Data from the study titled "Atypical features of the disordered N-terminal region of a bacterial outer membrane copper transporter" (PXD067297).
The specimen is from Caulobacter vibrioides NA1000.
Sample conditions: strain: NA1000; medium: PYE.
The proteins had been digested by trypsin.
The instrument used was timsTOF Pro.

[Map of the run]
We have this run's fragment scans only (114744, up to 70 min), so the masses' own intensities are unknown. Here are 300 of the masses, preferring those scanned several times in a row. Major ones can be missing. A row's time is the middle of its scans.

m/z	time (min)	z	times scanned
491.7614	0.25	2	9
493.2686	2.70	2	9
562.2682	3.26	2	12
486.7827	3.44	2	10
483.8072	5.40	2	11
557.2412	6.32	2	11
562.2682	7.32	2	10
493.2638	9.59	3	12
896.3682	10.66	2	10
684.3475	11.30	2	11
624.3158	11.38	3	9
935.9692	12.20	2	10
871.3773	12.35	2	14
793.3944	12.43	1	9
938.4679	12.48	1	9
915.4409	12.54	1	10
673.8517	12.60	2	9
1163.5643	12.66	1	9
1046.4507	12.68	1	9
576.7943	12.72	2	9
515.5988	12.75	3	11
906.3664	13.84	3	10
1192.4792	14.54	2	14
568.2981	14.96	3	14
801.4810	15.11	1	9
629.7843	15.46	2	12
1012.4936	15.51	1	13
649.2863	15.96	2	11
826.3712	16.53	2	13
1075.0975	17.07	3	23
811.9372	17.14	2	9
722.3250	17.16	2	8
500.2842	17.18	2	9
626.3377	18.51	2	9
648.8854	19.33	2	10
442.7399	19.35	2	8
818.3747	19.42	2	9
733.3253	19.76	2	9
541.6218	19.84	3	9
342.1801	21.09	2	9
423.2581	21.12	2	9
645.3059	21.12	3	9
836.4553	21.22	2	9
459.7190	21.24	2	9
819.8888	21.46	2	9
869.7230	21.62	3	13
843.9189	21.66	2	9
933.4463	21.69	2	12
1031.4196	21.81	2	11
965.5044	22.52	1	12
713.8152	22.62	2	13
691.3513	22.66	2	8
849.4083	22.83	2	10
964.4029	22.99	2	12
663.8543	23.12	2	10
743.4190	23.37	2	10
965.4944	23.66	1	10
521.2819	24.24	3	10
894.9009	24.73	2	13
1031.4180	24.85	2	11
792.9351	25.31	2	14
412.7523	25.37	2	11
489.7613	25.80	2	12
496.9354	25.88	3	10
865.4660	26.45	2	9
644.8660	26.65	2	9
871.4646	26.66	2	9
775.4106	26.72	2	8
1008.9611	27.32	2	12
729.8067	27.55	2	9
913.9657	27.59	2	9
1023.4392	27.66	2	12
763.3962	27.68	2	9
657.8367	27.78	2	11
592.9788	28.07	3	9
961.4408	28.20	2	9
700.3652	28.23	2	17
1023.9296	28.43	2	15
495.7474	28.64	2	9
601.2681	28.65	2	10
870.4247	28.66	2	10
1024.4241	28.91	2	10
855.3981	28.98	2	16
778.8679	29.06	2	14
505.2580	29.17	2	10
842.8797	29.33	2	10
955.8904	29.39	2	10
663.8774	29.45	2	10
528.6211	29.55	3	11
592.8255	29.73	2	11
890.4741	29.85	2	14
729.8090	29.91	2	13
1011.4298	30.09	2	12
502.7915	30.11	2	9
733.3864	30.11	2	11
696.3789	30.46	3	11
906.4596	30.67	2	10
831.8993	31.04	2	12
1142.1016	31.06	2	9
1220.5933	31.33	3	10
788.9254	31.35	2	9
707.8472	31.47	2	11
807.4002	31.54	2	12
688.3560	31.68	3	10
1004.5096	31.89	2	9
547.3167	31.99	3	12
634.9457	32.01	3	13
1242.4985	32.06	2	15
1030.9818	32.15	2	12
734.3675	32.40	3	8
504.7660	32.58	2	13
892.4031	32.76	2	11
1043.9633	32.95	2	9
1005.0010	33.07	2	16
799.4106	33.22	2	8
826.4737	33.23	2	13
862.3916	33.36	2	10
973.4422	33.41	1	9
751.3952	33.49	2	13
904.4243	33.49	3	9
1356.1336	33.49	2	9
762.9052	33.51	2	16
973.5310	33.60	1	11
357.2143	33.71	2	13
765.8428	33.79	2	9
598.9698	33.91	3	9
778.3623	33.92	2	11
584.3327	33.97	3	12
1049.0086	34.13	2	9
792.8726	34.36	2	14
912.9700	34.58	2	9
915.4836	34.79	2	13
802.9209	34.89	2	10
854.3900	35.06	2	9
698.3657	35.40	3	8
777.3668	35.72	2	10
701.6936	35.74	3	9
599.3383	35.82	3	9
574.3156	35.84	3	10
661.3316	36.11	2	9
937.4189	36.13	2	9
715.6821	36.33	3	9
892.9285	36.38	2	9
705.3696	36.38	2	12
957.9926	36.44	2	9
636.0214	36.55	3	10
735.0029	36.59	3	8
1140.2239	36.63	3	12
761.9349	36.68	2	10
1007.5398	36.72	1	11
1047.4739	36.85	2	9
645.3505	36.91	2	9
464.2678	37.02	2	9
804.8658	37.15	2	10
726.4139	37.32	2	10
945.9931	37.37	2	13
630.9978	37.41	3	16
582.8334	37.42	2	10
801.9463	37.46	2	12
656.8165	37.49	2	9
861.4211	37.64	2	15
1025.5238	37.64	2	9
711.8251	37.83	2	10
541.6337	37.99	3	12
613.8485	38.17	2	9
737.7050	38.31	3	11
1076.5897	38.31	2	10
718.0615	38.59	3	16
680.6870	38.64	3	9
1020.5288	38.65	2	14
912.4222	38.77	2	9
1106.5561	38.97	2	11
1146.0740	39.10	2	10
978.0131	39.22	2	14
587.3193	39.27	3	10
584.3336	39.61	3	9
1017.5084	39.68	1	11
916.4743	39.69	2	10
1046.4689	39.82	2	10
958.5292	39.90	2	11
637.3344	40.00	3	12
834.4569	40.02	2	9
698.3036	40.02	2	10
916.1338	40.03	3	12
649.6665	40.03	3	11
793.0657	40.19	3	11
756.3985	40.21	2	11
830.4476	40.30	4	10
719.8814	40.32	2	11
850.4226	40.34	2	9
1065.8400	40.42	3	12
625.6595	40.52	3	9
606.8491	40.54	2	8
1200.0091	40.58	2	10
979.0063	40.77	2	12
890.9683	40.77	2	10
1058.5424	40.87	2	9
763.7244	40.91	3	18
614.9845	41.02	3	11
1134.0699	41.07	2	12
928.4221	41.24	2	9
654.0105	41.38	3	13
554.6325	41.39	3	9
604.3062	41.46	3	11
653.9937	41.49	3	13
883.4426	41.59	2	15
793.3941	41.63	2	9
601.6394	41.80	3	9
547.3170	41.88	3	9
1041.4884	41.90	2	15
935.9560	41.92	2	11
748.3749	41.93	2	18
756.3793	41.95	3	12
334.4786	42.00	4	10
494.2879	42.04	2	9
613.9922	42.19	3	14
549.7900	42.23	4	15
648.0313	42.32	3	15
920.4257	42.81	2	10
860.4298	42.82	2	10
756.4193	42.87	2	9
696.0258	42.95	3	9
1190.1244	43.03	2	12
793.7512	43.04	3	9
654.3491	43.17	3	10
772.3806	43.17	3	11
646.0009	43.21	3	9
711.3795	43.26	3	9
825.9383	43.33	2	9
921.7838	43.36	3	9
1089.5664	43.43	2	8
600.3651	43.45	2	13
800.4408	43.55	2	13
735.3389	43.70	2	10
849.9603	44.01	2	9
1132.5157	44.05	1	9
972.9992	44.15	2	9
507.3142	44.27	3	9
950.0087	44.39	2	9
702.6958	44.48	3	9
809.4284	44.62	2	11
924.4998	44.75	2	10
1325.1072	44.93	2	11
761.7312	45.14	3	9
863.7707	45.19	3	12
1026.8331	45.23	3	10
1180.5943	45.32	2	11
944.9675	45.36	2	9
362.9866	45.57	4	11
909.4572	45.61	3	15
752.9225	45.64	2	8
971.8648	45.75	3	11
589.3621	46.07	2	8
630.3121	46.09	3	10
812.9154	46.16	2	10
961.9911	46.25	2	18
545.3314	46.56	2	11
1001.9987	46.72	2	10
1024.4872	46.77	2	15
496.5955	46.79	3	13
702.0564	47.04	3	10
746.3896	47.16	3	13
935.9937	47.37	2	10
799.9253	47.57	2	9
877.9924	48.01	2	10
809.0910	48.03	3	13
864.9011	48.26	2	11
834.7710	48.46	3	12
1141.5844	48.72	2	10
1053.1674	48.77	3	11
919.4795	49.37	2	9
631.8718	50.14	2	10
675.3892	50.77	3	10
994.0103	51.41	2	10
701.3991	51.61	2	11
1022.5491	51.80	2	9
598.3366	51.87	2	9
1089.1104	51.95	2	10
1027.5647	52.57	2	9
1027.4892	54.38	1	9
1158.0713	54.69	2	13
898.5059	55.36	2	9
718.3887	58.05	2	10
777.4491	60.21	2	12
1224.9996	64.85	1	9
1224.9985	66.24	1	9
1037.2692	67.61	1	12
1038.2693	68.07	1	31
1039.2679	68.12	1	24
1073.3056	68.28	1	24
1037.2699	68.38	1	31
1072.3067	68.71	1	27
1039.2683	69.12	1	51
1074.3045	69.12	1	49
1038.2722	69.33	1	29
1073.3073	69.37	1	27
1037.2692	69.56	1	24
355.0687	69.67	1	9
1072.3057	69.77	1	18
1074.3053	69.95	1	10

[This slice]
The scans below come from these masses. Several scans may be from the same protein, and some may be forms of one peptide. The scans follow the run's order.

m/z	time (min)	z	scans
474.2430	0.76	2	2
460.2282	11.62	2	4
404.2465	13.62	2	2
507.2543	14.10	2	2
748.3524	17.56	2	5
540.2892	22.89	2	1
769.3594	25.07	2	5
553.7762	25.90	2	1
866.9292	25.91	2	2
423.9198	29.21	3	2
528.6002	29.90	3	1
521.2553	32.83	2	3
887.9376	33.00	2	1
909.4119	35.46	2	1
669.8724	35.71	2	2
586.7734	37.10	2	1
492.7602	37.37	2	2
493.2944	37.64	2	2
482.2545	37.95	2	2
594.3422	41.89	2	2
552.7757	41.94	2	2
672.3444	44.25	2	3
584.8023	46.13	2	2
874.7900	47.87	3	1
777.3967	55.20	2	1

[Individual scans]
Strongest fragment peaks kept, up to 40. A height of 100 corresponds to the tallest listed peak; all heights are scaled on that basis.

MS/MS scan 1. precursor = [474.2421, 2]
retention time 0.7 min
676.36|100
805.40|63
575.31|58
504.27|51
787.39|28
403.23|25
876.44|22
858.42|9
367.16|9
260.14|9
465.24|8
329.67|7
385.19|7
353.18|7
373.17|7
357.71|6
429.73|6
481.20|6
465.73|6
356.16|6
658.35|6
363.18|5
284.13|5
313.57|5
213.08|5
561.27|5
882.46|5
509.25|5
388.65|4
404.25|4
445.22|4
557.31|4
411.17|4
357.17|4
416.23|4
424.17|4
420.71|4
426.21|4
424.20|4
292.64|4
Ion assignments: 403.23 -> y(5), 504.27 -> y(6), 575.31 -> y(7), 676.36 -> y(8), 805.40 -> y(9), 876.44 -> y(10), 373.17 -> b(4), 557.31 -> y(7)-18, 658.35 -> y(8)-18, 787.39 -> y(9)-18, 858.42 -> y(10)-18, 465.24 -> prec-18^2, 465.73 -> prec-17^2
Interpretation: AAETATGGAAK (99%)
From: PiuB-related membrane protein (CCNA_03616, A0A0H3CDU1)

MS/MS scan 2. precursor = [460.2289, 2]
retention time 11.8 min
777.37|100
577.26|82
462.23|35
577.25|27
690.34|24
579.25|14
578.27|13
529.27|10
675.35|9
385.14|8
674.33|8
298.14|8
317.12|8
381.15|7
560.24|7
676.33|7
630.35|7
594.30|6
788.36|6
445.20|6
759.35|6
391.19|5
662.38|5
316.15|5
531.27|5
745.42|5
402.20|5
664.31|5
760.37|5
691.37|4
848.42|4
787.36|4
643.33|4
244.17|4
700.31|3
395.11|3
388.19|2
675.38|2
Ion assignments: 391.19 -> y(3), 462.23 -> y(4), 577.26 -> y(5), 690.34 -> y(6), 777.37 -> y(7), 848.42 -> y(8), 445.20 -> y(4)-17, 759.35 -> y(7)-18, 316.15 -> internal SLD
Interpretation: AASLDAESR (99%)
From: histidine kinase (ntrY, A0A0H3C8W0)

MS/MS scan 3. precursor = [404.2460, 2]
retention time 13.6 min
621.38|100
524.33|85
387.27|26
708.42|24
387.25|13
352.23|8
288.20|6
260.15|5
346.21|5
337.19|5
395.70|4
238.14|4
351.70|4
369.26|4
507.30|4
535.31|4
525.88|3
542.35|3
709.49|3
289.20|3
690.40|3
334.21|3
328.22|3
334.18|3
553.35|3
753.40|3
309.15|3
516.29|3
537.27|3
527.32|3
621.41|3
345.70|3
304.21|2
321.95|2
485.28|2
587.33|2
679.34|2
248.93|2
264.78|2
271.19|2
Ion assignments: 288.20 -> y(2), 387.27 -> y(3), 524.33 -> y(4), 621.38 -> y(5), 708.42 -> y(6), 369.26 -> y(3)-18, 690.40 -> y(6)-18, 345.70 -> y(6)-18^2
Interpretation: VSPHVLR (99%)
From: Tyrosine recombinase XerD (xerD, Q9A437)

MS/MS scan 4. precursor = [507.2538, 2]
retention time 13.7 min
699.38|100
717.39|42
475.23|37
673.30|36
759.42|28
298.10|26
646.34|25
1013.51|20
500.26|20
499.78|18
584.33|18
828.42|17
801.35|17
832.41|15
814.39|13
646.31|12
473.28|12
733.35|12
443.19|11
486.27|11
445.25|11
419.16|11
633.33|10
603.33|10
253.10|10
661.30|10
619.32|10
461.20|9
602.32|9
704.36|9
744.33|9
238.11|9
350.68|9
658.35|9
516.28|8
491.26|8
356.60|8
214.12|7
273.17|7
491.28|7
Ion assignments: 473.28 -> y(4), 602.32 -> y(5), 699.38 -> y(6), 828.42 -> y(7), 584.33 -> y(5)-18, 298.10 -> b(3)-17
Interpretation: ANEPELQGR (99%)
From: histidine kinase (ntrY, A0A0H3C8W0)

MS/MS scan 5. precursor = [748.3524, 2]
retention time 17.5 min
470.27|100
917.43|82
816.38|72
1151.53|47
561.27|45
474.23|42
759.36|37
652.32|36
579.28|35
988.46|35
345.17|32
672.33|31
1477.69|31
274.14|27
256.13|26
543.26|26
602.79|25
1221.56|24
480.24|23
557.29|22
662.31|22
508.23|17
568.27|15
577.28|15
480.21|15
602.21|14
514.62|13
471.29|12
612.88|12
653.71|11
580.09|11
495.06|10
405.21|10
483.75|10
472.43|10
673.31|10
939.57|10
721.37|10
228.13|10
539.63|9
Ion assignments: 470.27 -> y(4), 557.29 -> y(5), 672.33 -> y(6), 759.36 -> y(7), 816.38 -> y(8), 917.43 -> y(9), 988.46 -> y(10), 1151.53 -> y(11), 274.14 -> b(3), 345.17 -> b(4), 508.23 -> b(5), 579.28 -> b(6), 602.79 -> y(12)-18^2, 652.32 -> y(13)-18^2, 256.13 -> b(3)-18, 561.27 -> b(6)-18, 662.31 -> b(7)-18, 480.24 -> a(5), 405.21 -> internal VAYA
Interpretation: SSVAYATGSDSPPTR (99%)
From: histidine kinase (ntrY, A0A0H3C8W0)

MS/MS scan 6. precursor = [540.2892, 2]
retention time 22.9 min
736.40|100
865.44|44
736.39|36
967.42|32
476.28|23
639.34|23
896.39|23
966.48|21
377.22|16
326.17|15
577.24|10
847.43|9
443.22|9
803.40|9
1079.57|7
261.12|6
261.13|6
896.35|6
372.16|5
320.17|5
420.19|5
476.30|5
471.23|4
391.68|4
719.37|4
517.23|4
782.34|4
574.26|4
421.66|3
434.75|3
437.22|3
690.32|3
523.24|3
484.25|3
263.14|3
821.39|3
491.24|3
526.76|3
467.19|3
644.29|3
Ion assignments: 377.22 -> y(3), 476.28 -> y(4), 639.34 -> y(5), 736.40 -> y(6), 865.44 -> y(7), 966.48 -> y(8), 719.37 -> y(6)-17, 847.43 -> y(7)-18, 326.17 -> b(3)-18, 1079.57 -> prec, 261.12 -> internal PY
Interpretation: LTEPYVTTR (99%)
From: histidine kinase (ntrY, A0A0H3C8W0)

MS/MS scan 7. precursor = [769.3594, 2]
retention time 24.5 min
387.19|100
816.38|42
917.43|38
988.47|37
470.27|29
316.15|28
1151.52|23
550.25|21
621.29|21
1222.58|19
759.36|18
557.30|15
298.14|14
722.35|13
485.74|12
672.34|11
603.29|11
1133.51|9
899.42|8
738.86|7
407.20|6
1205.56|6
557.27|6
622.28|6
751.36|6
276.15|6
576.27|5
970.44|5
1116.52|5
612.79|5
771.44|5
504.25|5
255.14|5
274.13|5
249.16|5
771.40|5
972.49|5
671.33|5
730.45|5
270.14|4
Against scan 5, the neutral mass is about 42.01 Da heavier. The peaks in common include scan 5's y(4), y(5), y(6), y(7), y(8), y(9), y(10) and y(11). Moved by the same mass: that scan's b(3) to 316.15, b(4) to 387.19, b(5) to 550.25, b(6) to 621.29.
Ion assignments: 470.27 -> y(4), 557.30 -> y(5), 672.34 -> y(6), 759.36 -> y(7), 816.38 -> y(8), 917.43 -> y(9), 988.47 -> y(10), 1151.52 -> y(11), 576.27 -> y(11)^2, 1222.58 -> y(12), 316.15 -> b(3), 387.19 -> b(4), 550.25 -> b(5), 621.29 -> b(6), 722.35 -> b(7), 899.42 -> y(9)-18, 485.74 -> y(10)-18^2, 1133.51 -> y(11)-18, 1205.56 -> y(12)-17, 298.14 -> b(3)-18, 603.29 -> b(6)-18
Interpretation: (+42.01)-SSVAYATGSDSPPTR (99%)
From: histidine kinase (ntrY, A0A0H3C8W0)

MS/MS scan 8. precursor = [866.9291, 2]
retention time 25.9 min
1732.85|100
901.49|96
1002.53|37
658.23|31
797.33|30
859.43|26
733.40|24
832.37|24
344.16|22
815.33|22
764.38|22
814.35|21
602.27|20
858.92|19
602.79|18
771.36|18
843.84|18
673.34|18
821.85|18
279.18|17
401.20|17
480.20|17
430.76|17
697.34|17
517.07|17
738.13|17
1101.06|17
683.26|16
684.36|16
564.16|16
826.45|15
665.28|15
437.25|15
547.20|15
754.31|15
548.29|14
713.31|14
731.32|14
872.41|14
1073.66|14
Ion assignments: 437.25 -> y(3), 733.40 -> y(7), 901.49 -> y(9), 1002.53 -> y(10), 401.20 -> b(4), 602.27 -> b(6), 731.32 -> b(7), 832.37 -> b(8), 713.31 -> b(7)-18, 814.35 -> b(8)-18, 815.33 -> b(8)-17, 1732.85 -> prec
Interpretation: TAIDNSETPAPAGAVYR (90%)
From: PiuB-related membrane protein (CCNA_03616, A0A0H3CDU1)

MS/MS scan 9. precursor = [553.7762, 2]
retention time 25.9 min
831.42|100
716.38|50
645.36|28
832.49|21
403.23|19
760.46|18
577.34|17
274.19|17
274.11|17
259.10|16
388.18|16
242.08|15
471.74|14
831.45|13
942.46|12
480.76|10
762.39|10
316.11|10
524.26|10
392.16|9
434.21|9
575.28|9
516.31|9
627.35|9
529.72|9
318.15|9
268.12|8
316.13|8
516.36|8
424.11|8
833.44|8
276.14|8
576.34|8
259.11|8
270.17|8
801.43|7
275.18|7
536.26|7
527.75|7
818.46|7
Ion assignments: 274.19 -> y(2), 403.23 -> y(3), 516.31 -> y(4), 645.36 -> y(5), 716.38 -> y(6), 831.42 -> y(7), 276.14 -> b(2), 627.35 -> y(5)-18, 942.46 -> y(8)-17, 259.11 -> b(2)-17, 316.11 -> internal DAE
Interpretation: FQDAEIEVR (99%)
From: histidine kinase (ntrY, A0A0H3C8W0)

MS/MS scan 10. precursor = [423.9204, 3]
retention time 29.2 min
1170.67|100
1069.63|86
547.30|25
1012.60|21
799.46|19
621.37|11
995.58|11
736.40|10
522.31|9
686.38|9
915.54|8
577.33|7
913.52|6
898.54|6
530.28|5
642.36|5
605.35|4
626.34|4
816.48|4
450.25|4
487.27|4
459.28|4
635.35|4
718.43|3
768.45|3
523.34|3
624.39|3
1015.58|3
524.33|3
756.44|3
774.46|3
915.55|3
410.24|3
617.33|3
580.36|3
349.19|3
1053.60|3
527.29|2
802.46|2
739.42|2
Ion assignments: 450.25 -> y(3), 547.30 -> y(4), 816.48 -> y(6), 915.55 -> y(7), 1012.60 -> y(8), 1069.63 -> y(9), 1170.67 -> y(10), 530.28 -> y(4)-17, 686.38 -> y(5)-17, 799.46 -> y(6)-17, 995.58 -> y(8)-17, 577.33 -> y(10)-17^2
Interpretation: VTGPVLRPFQR (99%)
From: YGGT family membrane protein (CCNA_03736, A0A0H3CCC2)

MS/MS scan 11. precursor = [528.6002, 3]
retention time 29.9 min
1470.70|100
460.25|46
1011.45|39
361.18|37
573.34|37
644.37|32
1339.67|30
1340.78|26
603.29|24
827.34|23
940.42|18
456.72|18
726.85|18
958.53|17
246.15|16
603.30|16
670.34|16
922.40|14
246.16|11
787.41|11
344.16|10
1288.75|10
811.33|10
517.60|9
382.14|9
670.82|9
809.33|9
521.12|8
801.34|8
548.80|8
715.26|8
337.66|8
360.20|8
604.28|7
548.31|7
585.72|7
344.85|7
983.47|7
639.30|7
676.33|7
Ion assignments: 246.15 -> y(2), 361.18 -> y(3), 460.25 -> y(4), 573.34 -> y(5), 644.37 -> y(6), 958.53 -> y(10), 548.31 -> y(11)^2, 1339.67 -> y(13), 670.34 -> y(13)^2, 1470.70 -> y(14), 827.34 -> b(8), 940.42 -> b(9), 1011.45 -> b(10), 344.16 -> y(3)-17, 726.85 -> y(14)-18^2, 809.33 -> b(8)-18, 922.40 -> b(9)-18, 603.30 -> b(12)-18^2, 983.47 -> a(10), 382.14 -> internal EDH
Interpretation: IMEDHGGSLALVDAR (99%)
From: histidine kinase (ntrY, A0A0H3C8W0)

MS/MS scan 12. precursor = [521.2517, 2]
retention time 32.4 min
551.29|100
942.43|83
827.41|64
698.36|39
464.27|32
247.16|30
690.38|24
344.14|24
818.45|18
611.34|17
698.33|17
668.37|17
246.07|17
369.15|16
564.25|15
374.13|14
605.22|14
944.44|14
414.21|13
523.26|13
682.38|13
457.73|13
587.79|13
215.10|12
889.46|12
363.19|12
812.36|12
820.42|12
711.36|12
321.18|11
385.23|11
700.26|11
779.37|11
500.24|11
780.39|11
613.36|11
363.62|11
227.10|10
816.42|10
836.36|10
Ion assignments: 464.27 -> y(4), 551.29 -> y(5), 698.36 -> y(6), 827.41 -> y(7), 414.21 -> y(7)^2, 942.43 -> y(8), 215.10 -> b(2), 344.14 -> b(3)
Interpretation: VDEFSAFAR (99%)
From: histidine kinase (ntrY, A0A0H3C8W0)

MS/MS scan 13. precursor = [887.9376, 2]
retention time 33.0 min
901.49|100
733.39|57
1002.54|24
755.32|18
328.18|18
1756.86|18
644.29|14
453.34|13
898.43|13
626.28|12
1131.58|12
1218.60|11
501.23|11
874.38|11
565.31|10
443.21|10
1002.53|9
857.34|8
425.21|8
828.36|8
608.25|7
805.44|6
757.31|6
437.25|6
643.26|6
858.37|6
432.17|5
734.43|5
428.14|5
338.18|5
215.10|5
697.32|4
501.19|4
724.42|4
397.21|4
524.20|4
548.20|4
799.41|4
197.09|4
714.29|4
Compared with scan 8, this peptide measures about 42.02 Da heavier. The peaks in common include scan 8's y(3), y(7), y(9) and y(10). Moved by the same mass: scan 8's b(4) to 443.21, b(6) to 644.29, b(8) to 874.38.
Ion assignments: 338.18 -> y(2), 437.25 -> y(3), 565.31 -> y(5), 733.39 -> y(7), 901.49 -> y(9), 1002.54 -> y(10), 1131.58 -> y(11), 1218.60 -> y(12), 215.10 -> b(2), 328.18 -> b(3), 443.21 -> b(4), 644.29 -> b(6), 874.38 -> b(8), 197.09 -> b(2)-18, 425.21 -> b(4)-18, 626.28 -> b(6)-18, 755.32 -> b(7)-18, 857.34 -> b(8)-17, 432.17 -> internal NSET
Interpretation: (+42.01)-TAIDNSETPAPAGAVYR (99%)
From: PiuB-related membrane protein (CCNA_03616, A0A0H3CDU1)

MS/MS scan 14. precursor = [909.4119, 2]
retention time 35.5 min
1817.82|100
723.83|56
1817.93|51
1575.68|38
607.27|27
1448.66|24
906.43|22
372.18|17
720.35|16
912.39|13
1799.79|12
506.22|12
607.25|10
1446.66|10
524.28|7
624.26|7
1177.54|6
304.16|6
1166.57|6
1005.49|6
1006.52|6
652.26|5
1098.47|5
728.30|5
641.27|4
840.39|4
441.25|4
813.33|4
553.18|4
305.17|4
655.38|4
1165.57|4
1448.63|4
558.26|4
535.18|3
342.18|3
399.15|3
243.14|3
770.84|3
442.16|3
Ion assignments: 304.16 -> y(2), 506.22 -> y(4), 607.27 -> y(5), 720.35 -> y(6), 906.43 -> y(7), 1005.49 -> y(8), 1177.54 -> y(10), 1446.66 -> y(13), 723.83 -> y(13)^2, 1575.68 -> y(14), 243.14 -> b(2), 372.18 -> b(3), 641.27 -> b(6), 813.33 -> b(8), 912.39 -> b(9), 1098.47 -> b(10), 1817.82 -> prec, 399.15 -> internal EPGD, 442.16 -> internal PGDGD
Interpretation: LEEPGDGDVWITSDER (99%)
From: histidine kinase (ntrY, A0A0H3C8W0)

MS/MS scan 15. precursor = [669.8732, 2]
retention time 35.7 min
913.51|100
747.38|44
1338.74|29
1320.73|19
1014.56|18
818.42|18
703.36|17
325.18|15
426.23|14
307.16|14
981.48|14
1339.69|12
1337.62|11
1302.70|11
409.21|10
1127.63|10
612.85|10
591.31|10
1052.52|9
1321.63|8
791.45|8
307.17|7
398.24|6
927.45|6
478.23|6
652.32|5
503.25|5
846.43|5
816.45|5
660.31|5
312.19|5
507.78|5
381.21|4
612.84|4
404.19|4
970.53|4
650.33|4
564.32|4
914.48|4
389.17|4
Ion assignments: 703.36 -> y(6), 816.45 -> y(7), 913.51 -> y(8), 1014.56 -> y(9), 507.78 -> y(9)^2, 1127.63 -> y(10), 564.32 -> y(10)^2, 612.85 -> y(11)^2, 325.18 -> b(3), 426.23 -> b(4), 307.17 -> b(3)-18, 409.21 -> b(4)-17, 312.19 -> internal PLT
Interpretation: NPLTPIQLSAER (99%)
From: histidine kinase (ntrY, A0A0H3C8W0)

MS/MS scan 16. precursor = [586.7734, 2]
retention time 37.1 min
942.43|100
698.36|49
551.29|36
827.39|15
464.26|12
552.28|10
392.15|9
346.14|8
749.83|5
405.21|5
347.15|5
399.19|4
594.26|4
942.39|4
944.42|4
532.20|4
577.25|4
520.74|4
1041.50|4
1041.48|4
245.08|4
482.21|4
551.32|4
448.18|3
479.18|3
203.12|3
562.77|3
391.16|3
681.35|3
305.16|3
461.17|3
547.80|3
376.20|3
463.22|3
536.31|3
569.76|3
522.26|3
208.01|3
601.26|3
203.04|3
Against scan 12, this peptide measures about 131.04 Da heavier. The peaks in common include scan 12's y(4), y(5), y(6), y(7) and y(8).
Ion assignments: 464.26 -> y(4), 551.29 -> y(5), 698.36 -> y(6), 827.39 -> y(7), 942.43 -> y(8), 1041.50 -> y(9), 376.20 -> y(3)-17, 681.35 -> y(6)-17, 405.21 -> y(7)-18^2, 203.12 -> a(2), 245.08 -> internal DE, 479.18 -> internal DEFS
Interpretation: MVDEFSAFAR (99%)
From: histidine kinase (ntrY, A0A0H3C8W0)

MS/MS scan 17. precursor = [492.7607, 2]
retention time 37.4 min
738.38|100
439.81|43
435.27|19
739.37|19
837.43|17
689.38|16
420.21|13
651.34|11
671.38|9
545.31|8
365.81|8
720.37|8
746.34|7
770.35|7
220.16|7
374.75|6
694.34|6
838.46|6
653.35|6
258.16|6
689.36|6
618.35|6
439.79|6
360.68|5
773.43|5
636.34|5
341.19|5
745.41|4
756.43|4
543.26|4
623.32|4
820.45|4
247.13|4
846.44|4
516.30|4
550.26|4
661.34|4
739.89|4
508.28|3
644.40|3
Ion assignments: 435.27 -> y(3), 651.34 -> y(5), 738.38 -> y(6), 720.37 -> y(6)-18, 360.68 -> y(6)-18^2
Interpretation: FVSTDLFR (90%)
From: histidine kinase (ntrY, A0A0H3C8W0)

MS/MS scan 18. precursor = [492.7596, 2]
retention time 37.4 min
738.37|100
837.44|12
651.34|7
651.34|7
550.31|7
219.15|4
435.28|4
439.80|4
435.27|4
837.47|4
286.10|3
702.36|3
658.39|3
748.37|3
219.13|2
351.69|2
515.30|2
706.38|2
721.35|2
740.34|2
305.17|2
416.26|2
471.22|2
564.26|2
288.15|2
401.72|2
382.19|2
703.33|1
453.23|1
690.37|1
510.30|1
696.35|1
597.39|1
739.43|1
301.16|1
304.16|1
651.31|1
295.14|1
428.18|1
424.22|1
Ion assignments: 651.34 -> y(5), 738.37 -> y(6), 837.44 -> y(7), 721.35 -> y(6)-17, 219.15 -> a(2)
Interpretation: FVSTDLFR (99%)
From: histidine kinase (ntrY, A0A0H3C8W0)

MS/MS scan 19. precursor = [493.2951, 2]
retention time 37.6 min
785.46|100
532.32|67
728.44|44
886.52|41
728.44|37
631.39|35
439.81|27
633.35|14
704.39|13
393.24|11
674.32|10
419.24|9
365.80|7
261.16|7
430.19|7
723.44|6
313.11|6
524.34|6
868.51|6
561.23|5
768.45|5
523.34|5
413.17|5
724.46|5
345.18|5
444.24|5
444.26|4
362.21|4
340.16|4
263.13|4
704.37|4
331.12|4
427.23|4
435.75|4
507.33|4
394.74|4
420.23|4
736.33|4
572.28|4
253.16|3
Against scan 10, the neutral mass is about 284.16 Da lighter. Shifted by that mass: scan 10's y(6) to 532.32 (y(4) here), y(7) to 631.39 (y(5) here), y(8) to 728.44 (y(6) here), y(9) to 785.46 (y(7) here), y(10) to 886.52 (y(8) here).
Ion assignments: 419.24 -> y(3), 532.32 -> y(4), 631.39 -> y(5), 728.44 -> y(6), 785.46 -> y(7), 393.24 -> y(7)^2, 886.52 -> y(8), 723.44 -> b(7), 768.45 -> y(7)-17, 868.51 -> y(8)-18
Interpretation: VTGPVLRPF (99%)
From: YGGT family membrane protein (CCNA_03736, A0A0H3CCC2)

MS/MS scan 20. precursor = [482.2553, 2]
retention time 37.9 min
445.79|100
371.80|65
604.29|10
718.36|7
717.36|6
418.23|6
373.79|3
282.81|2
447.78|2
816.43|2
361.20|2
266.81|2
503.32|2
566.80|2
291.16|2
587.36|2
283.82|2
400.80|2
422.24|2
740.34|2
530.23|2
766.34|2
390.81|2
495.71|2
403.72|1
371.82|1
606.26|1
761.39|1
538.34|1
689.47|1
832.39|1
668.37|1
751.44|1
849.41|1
Ion assignments: 361.20 -> y(2), 604.29 -> y(5), 717.36 -> y(6), 816.43 -> y(7), 530.23 -> y(4)-17
Interpretation: FVLGEGWR (90%)
From: Tyrosine recombinase XerD (xerD, Q9A437)

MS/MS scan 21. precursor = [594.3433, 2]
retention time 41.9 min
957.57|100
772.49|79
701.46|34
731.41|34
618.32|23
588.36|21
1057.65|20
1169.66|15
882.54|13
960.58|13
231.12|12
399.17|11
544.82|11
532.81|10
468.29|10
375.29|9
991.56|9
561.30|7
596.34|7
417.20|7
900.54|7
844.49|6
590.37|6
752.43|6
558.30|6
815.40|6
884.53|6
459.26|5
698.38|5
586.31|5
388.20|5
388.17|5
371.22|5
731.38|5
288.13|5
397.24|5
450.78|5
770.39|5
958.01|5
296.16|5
Ion assignments: 588.36 -> y(5), 701.46 -> y(6), 772.49 -> y(7), 900.54 -> y(8), 450.78 -> y(8)^2, 957.57 -> y(9), 231.12 -> b(2), 288.13 -> b(3), 815.40 -> b(8), 882.54 -> y(8)-18, 399.17 -> b(4)-17
Interpretation: MVGQALTNILK (99%)
From: histidine kinase (ntrY, A0A0H3C8W0)

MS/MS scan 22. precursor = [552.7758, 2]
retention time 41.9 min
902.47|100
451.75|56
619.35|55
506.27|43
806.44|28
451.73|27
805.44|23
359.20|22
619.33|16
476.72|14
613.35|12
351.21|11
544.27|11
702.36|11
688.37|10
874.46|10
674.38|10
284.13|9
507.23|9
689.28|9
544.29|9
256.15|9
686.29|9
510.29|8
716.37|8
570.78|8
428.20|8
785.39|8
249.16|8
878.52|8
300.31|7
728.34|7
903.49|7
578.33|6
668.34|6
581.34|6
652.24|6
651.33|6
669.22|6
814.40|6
Ion assignments: 359.20 -> y(3), 506.27 -> y(4), 619.35 -> y(5), 805.44 -> y(6), 902.47 -> y(7), 451.75 -> y(7)^2, 728.34 -> b(6)-18, 544.27 -> prec-17^2, 544.29 -> internal PWLF
Interpretation: DSPWLFPSR (99%)
From: Tyrosine recombinase XerD (xerD, Q9A437)

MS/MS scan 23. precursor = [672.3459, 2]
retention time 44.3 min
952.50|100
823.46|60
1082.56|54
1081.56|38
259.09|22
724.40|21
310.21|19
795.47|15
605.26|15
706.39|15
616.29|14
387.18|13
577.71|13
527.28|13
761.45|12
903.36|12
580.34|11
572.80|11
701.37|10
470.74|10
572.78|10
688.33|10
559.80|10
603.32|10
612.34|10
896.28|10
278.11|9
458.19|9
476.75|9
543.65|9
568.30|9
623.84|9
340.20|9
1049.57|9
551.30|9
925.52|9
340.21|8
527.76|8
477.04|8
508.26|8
Ion assignments: 310.21 -> b(3), 580.34 -> b(6), 724.40 -> b(8), 823.46 -> b(9), 952.50 -> b(10), 1081.56 -> b(11), 706.39 -> b(8)-18
Interpretation: LPVAAQSGVEEMI (99%)
From: histidine kinase (ntrY, A0A0H3C8W0)

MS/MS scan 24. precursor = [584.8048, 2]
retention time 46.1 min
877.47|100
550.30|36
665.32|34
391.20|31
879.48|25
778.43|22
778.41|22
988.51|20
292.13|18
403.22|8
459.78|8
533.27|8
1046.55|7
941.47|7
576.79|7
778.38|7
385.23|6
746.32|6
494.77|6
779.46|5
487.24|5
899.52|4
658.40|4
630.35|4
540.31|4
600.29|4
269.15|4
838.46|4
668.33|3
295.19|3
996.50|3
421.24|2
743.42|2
Ion assignments: 403.22 -> y(3), 550.30 -> y(4), 665.32 -> y(5), 778.41 -> y(6), 877.47 -> y(7), 292.13 -> b(2), 391.20 -> b(3), 879.48 -> b(7), 533.27 -> y(4)-17, 988.51 -> y(8)-17, 494.77 -> y(8)-17^2
Interpretation: YQVLDFLDR (99%)
From: YGGT family membrane protein (CCNA_03736, A0A0H3CCC2)

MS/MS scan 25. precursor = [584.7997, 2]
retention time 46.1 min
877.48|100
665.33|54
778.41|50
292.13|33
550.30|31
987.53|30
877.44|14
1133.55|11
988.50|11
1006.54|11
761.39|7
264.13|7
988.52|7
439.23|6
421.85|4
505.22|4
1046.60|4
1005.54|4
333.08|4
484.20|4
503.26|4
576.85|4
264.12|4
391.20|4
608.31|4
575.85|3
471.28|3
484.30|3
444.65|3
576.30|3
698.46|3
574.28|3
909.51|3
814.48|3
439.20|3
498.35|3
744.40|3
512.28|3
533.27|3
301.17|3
Same precursor as scan 24 and at about the same time. Recurring here: scan 24's b(2), b(3), y(4), y(5), y(6) and y(7).
Ion assignments: 550.30 -> y(4), 665.33 -> y(5), 778.41 -> y(6), 877.48 -> y(7), 1005.54 -> y(8), 503.26 -> y(8)^2, 292.13 -> b(2), 391.20 -> b(3), 533.27 -> y(4)-17, 761.39 -> y(6)-17, 987.53 -> y(8)-18, 988.52 -> y(8)-17, 264.13 -> a(2), 576.30 -> prec-17^2
Interpretation: YQVLDFLDR (99%)
From: YGGT family membrane protein (CCNA_03736, A0A0H3CCC2)

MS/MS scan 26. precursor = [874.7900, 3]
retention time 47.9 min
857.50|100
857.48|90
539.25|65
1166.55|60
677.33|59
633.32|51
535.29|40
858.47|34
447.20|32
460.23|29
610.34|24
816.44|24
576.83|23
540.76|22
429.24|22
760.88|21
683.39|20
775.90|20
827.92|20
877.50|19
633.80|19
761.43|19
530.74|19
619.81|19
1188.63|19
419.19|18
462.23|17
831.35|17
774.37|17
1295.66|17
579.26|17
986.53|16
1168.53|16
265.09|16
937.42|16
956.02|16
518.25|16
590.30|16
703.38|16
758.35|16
Ion assignments: 857.48 -> y(9), 677.33 -> b(6), 774.37 -> b(7), 1166.55 -> b(11), 535.29 -> y(11)-17^2, 1188.63 -> y(24)-17^2, 419.19 -> internal PYTG
Interpretation: QTAYVNPYTGAVLGTTQPGGVMGVIK (60%)
From: PiuB-related membrane protein (CCNA_03616, A0A0H3CDU1), if the peptide is right

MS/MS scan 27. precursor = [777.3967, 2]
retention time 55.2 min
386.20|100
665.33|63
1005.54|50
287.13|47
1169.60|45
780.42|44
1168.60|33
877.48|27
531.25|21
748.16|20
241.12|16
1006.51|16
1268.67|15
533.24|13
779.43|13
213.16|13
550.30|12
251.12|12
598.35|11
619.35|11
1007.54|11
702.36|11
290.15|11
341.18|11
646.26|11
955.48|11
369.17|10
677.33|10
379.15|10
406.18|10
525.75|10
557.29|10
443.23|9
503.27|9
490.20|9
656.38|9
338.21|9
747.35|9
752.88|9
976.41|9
Compared with scan 24, this peptide measures about 385.18 Da heavier. Recurring here: scan 24's y(4), y(5) and y(7).
Ion assignments: 290.15 -> y(2), 550.30 -> y(4), 665.33 -> y(5), 877.48 -> y(7), 1005.54 -> y(8), 503.27 -> y(8)^2, 1168.60 -> y(9), 287.13 -> b(3), 386.20 -> b(4), 677.33 -> b(6), 531.25 -> b(5)-18, 1169.60 -> y(9) iso1
Interpretation: NTAVYQVLDFLDR (99%)
From: YGGT family membrane protein (CCNA_03736, A0A0H3CCC2)

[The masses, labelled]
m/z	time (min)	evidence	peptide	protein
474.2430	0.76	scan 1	AAETATGGAAK	PiuB-related membrane protein (A0A0H3CDU1)
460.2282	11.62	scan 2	AASLDAESR	ntrY
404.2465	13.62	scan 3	VSPHVLR	xerD
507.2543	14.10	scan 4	ANEPELQGR	ntrY
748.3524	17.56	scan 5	SSVAYATGSDSPPTR	ntrY
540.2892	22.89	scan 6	LTEPYVTTR	ntrY
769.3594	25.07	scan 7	(+42.01)-SSVAYATGSDSPPTR	ntrY
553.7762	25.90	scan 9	FQDAEIEVR	ntrY
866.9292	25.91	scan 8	TAIDNSETPAPAGAVYR	PiuB-related membrane protein (A0A0H3CDU1)
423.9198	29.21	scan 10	VTGPVLRPFQR	YGGT family membrane protein (A0A0H3CCC2)
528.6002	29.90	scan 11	IMEDHGGSLALVDAR	ntrY
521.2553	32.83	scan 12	VDEFSAFAR	ntrY
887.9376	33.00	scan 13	(+42.01)-TAIDNSETPAPAGAVYR	PiuB-related membrane protein (A0A0H3CDU1)
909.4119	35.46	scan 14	LEEPGDGDVWITSDER	ntrY
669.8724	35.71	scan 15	NPLTPIQLSAER	ntrY
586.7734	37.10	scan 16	MVDEFSAFAR	ntrY
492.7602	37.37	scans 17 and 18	FVSTDLFR	ntrY
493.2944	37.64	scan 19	VTGPVLRPF	YGGT family membrane protein (A0A0H3CCC2)
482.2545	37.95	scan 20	FVLGEGWR	xerD
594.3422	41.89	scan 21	MVGQALTNILK	ntrY
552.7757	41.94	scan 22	DSPWLFPSR	xerD
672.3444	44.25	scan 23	LPVAAQSGVEEMI	ntrY
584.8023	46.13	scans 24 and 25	YQVLDFLDR	YGGT family membrane protein (A0A0H3CCC2)
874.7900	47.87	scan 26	QTAYVNPYTGAVLGTTQPGGVMGVIK (uncertain)	PiuB-related membrane protein (A0A0H3CDU1), if the peptide is right
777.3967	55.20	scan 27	NTAVYQVLDFLDR	YGGT family membrane protein (A0A0H3CCC2)

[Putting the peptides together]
- Scans 1, 8 and 13: 2 peptides of PiuB-related membrane protein (CCNA_03616, A0A0H3CDU1). These scans cover residues 2-18 and 77-87 of its 470 residues. Scan 26 may belong here too.
- Scans 2, 4, 5, 6, 7, 9, 11, 12, 14, 15, 16, 17, 18, 21 and 23: 13 peptides of histidine kinase (ntrY, A0A0H3C8W0). These scans cover residues 2-16, 247-254, 386-394, 520-531, 564-573, 597-632, 643-651, 682-690, 704-718 and 735-747 of its 747 residues.
- Scans 3, 20 and 22: 3 peptides of Tyrosine recombinase XerD (xerD, Q9A437). These scans cover residues 85-92, 207-215 and 244-250 of its 305 residues.
- Scans 10, 19, 24, 25 and 27: 4 peptides of YGGT family membrane protein (CCNA_03736, A0A0H3CCC2). These scans cover residues 42-65 of its 104 residues.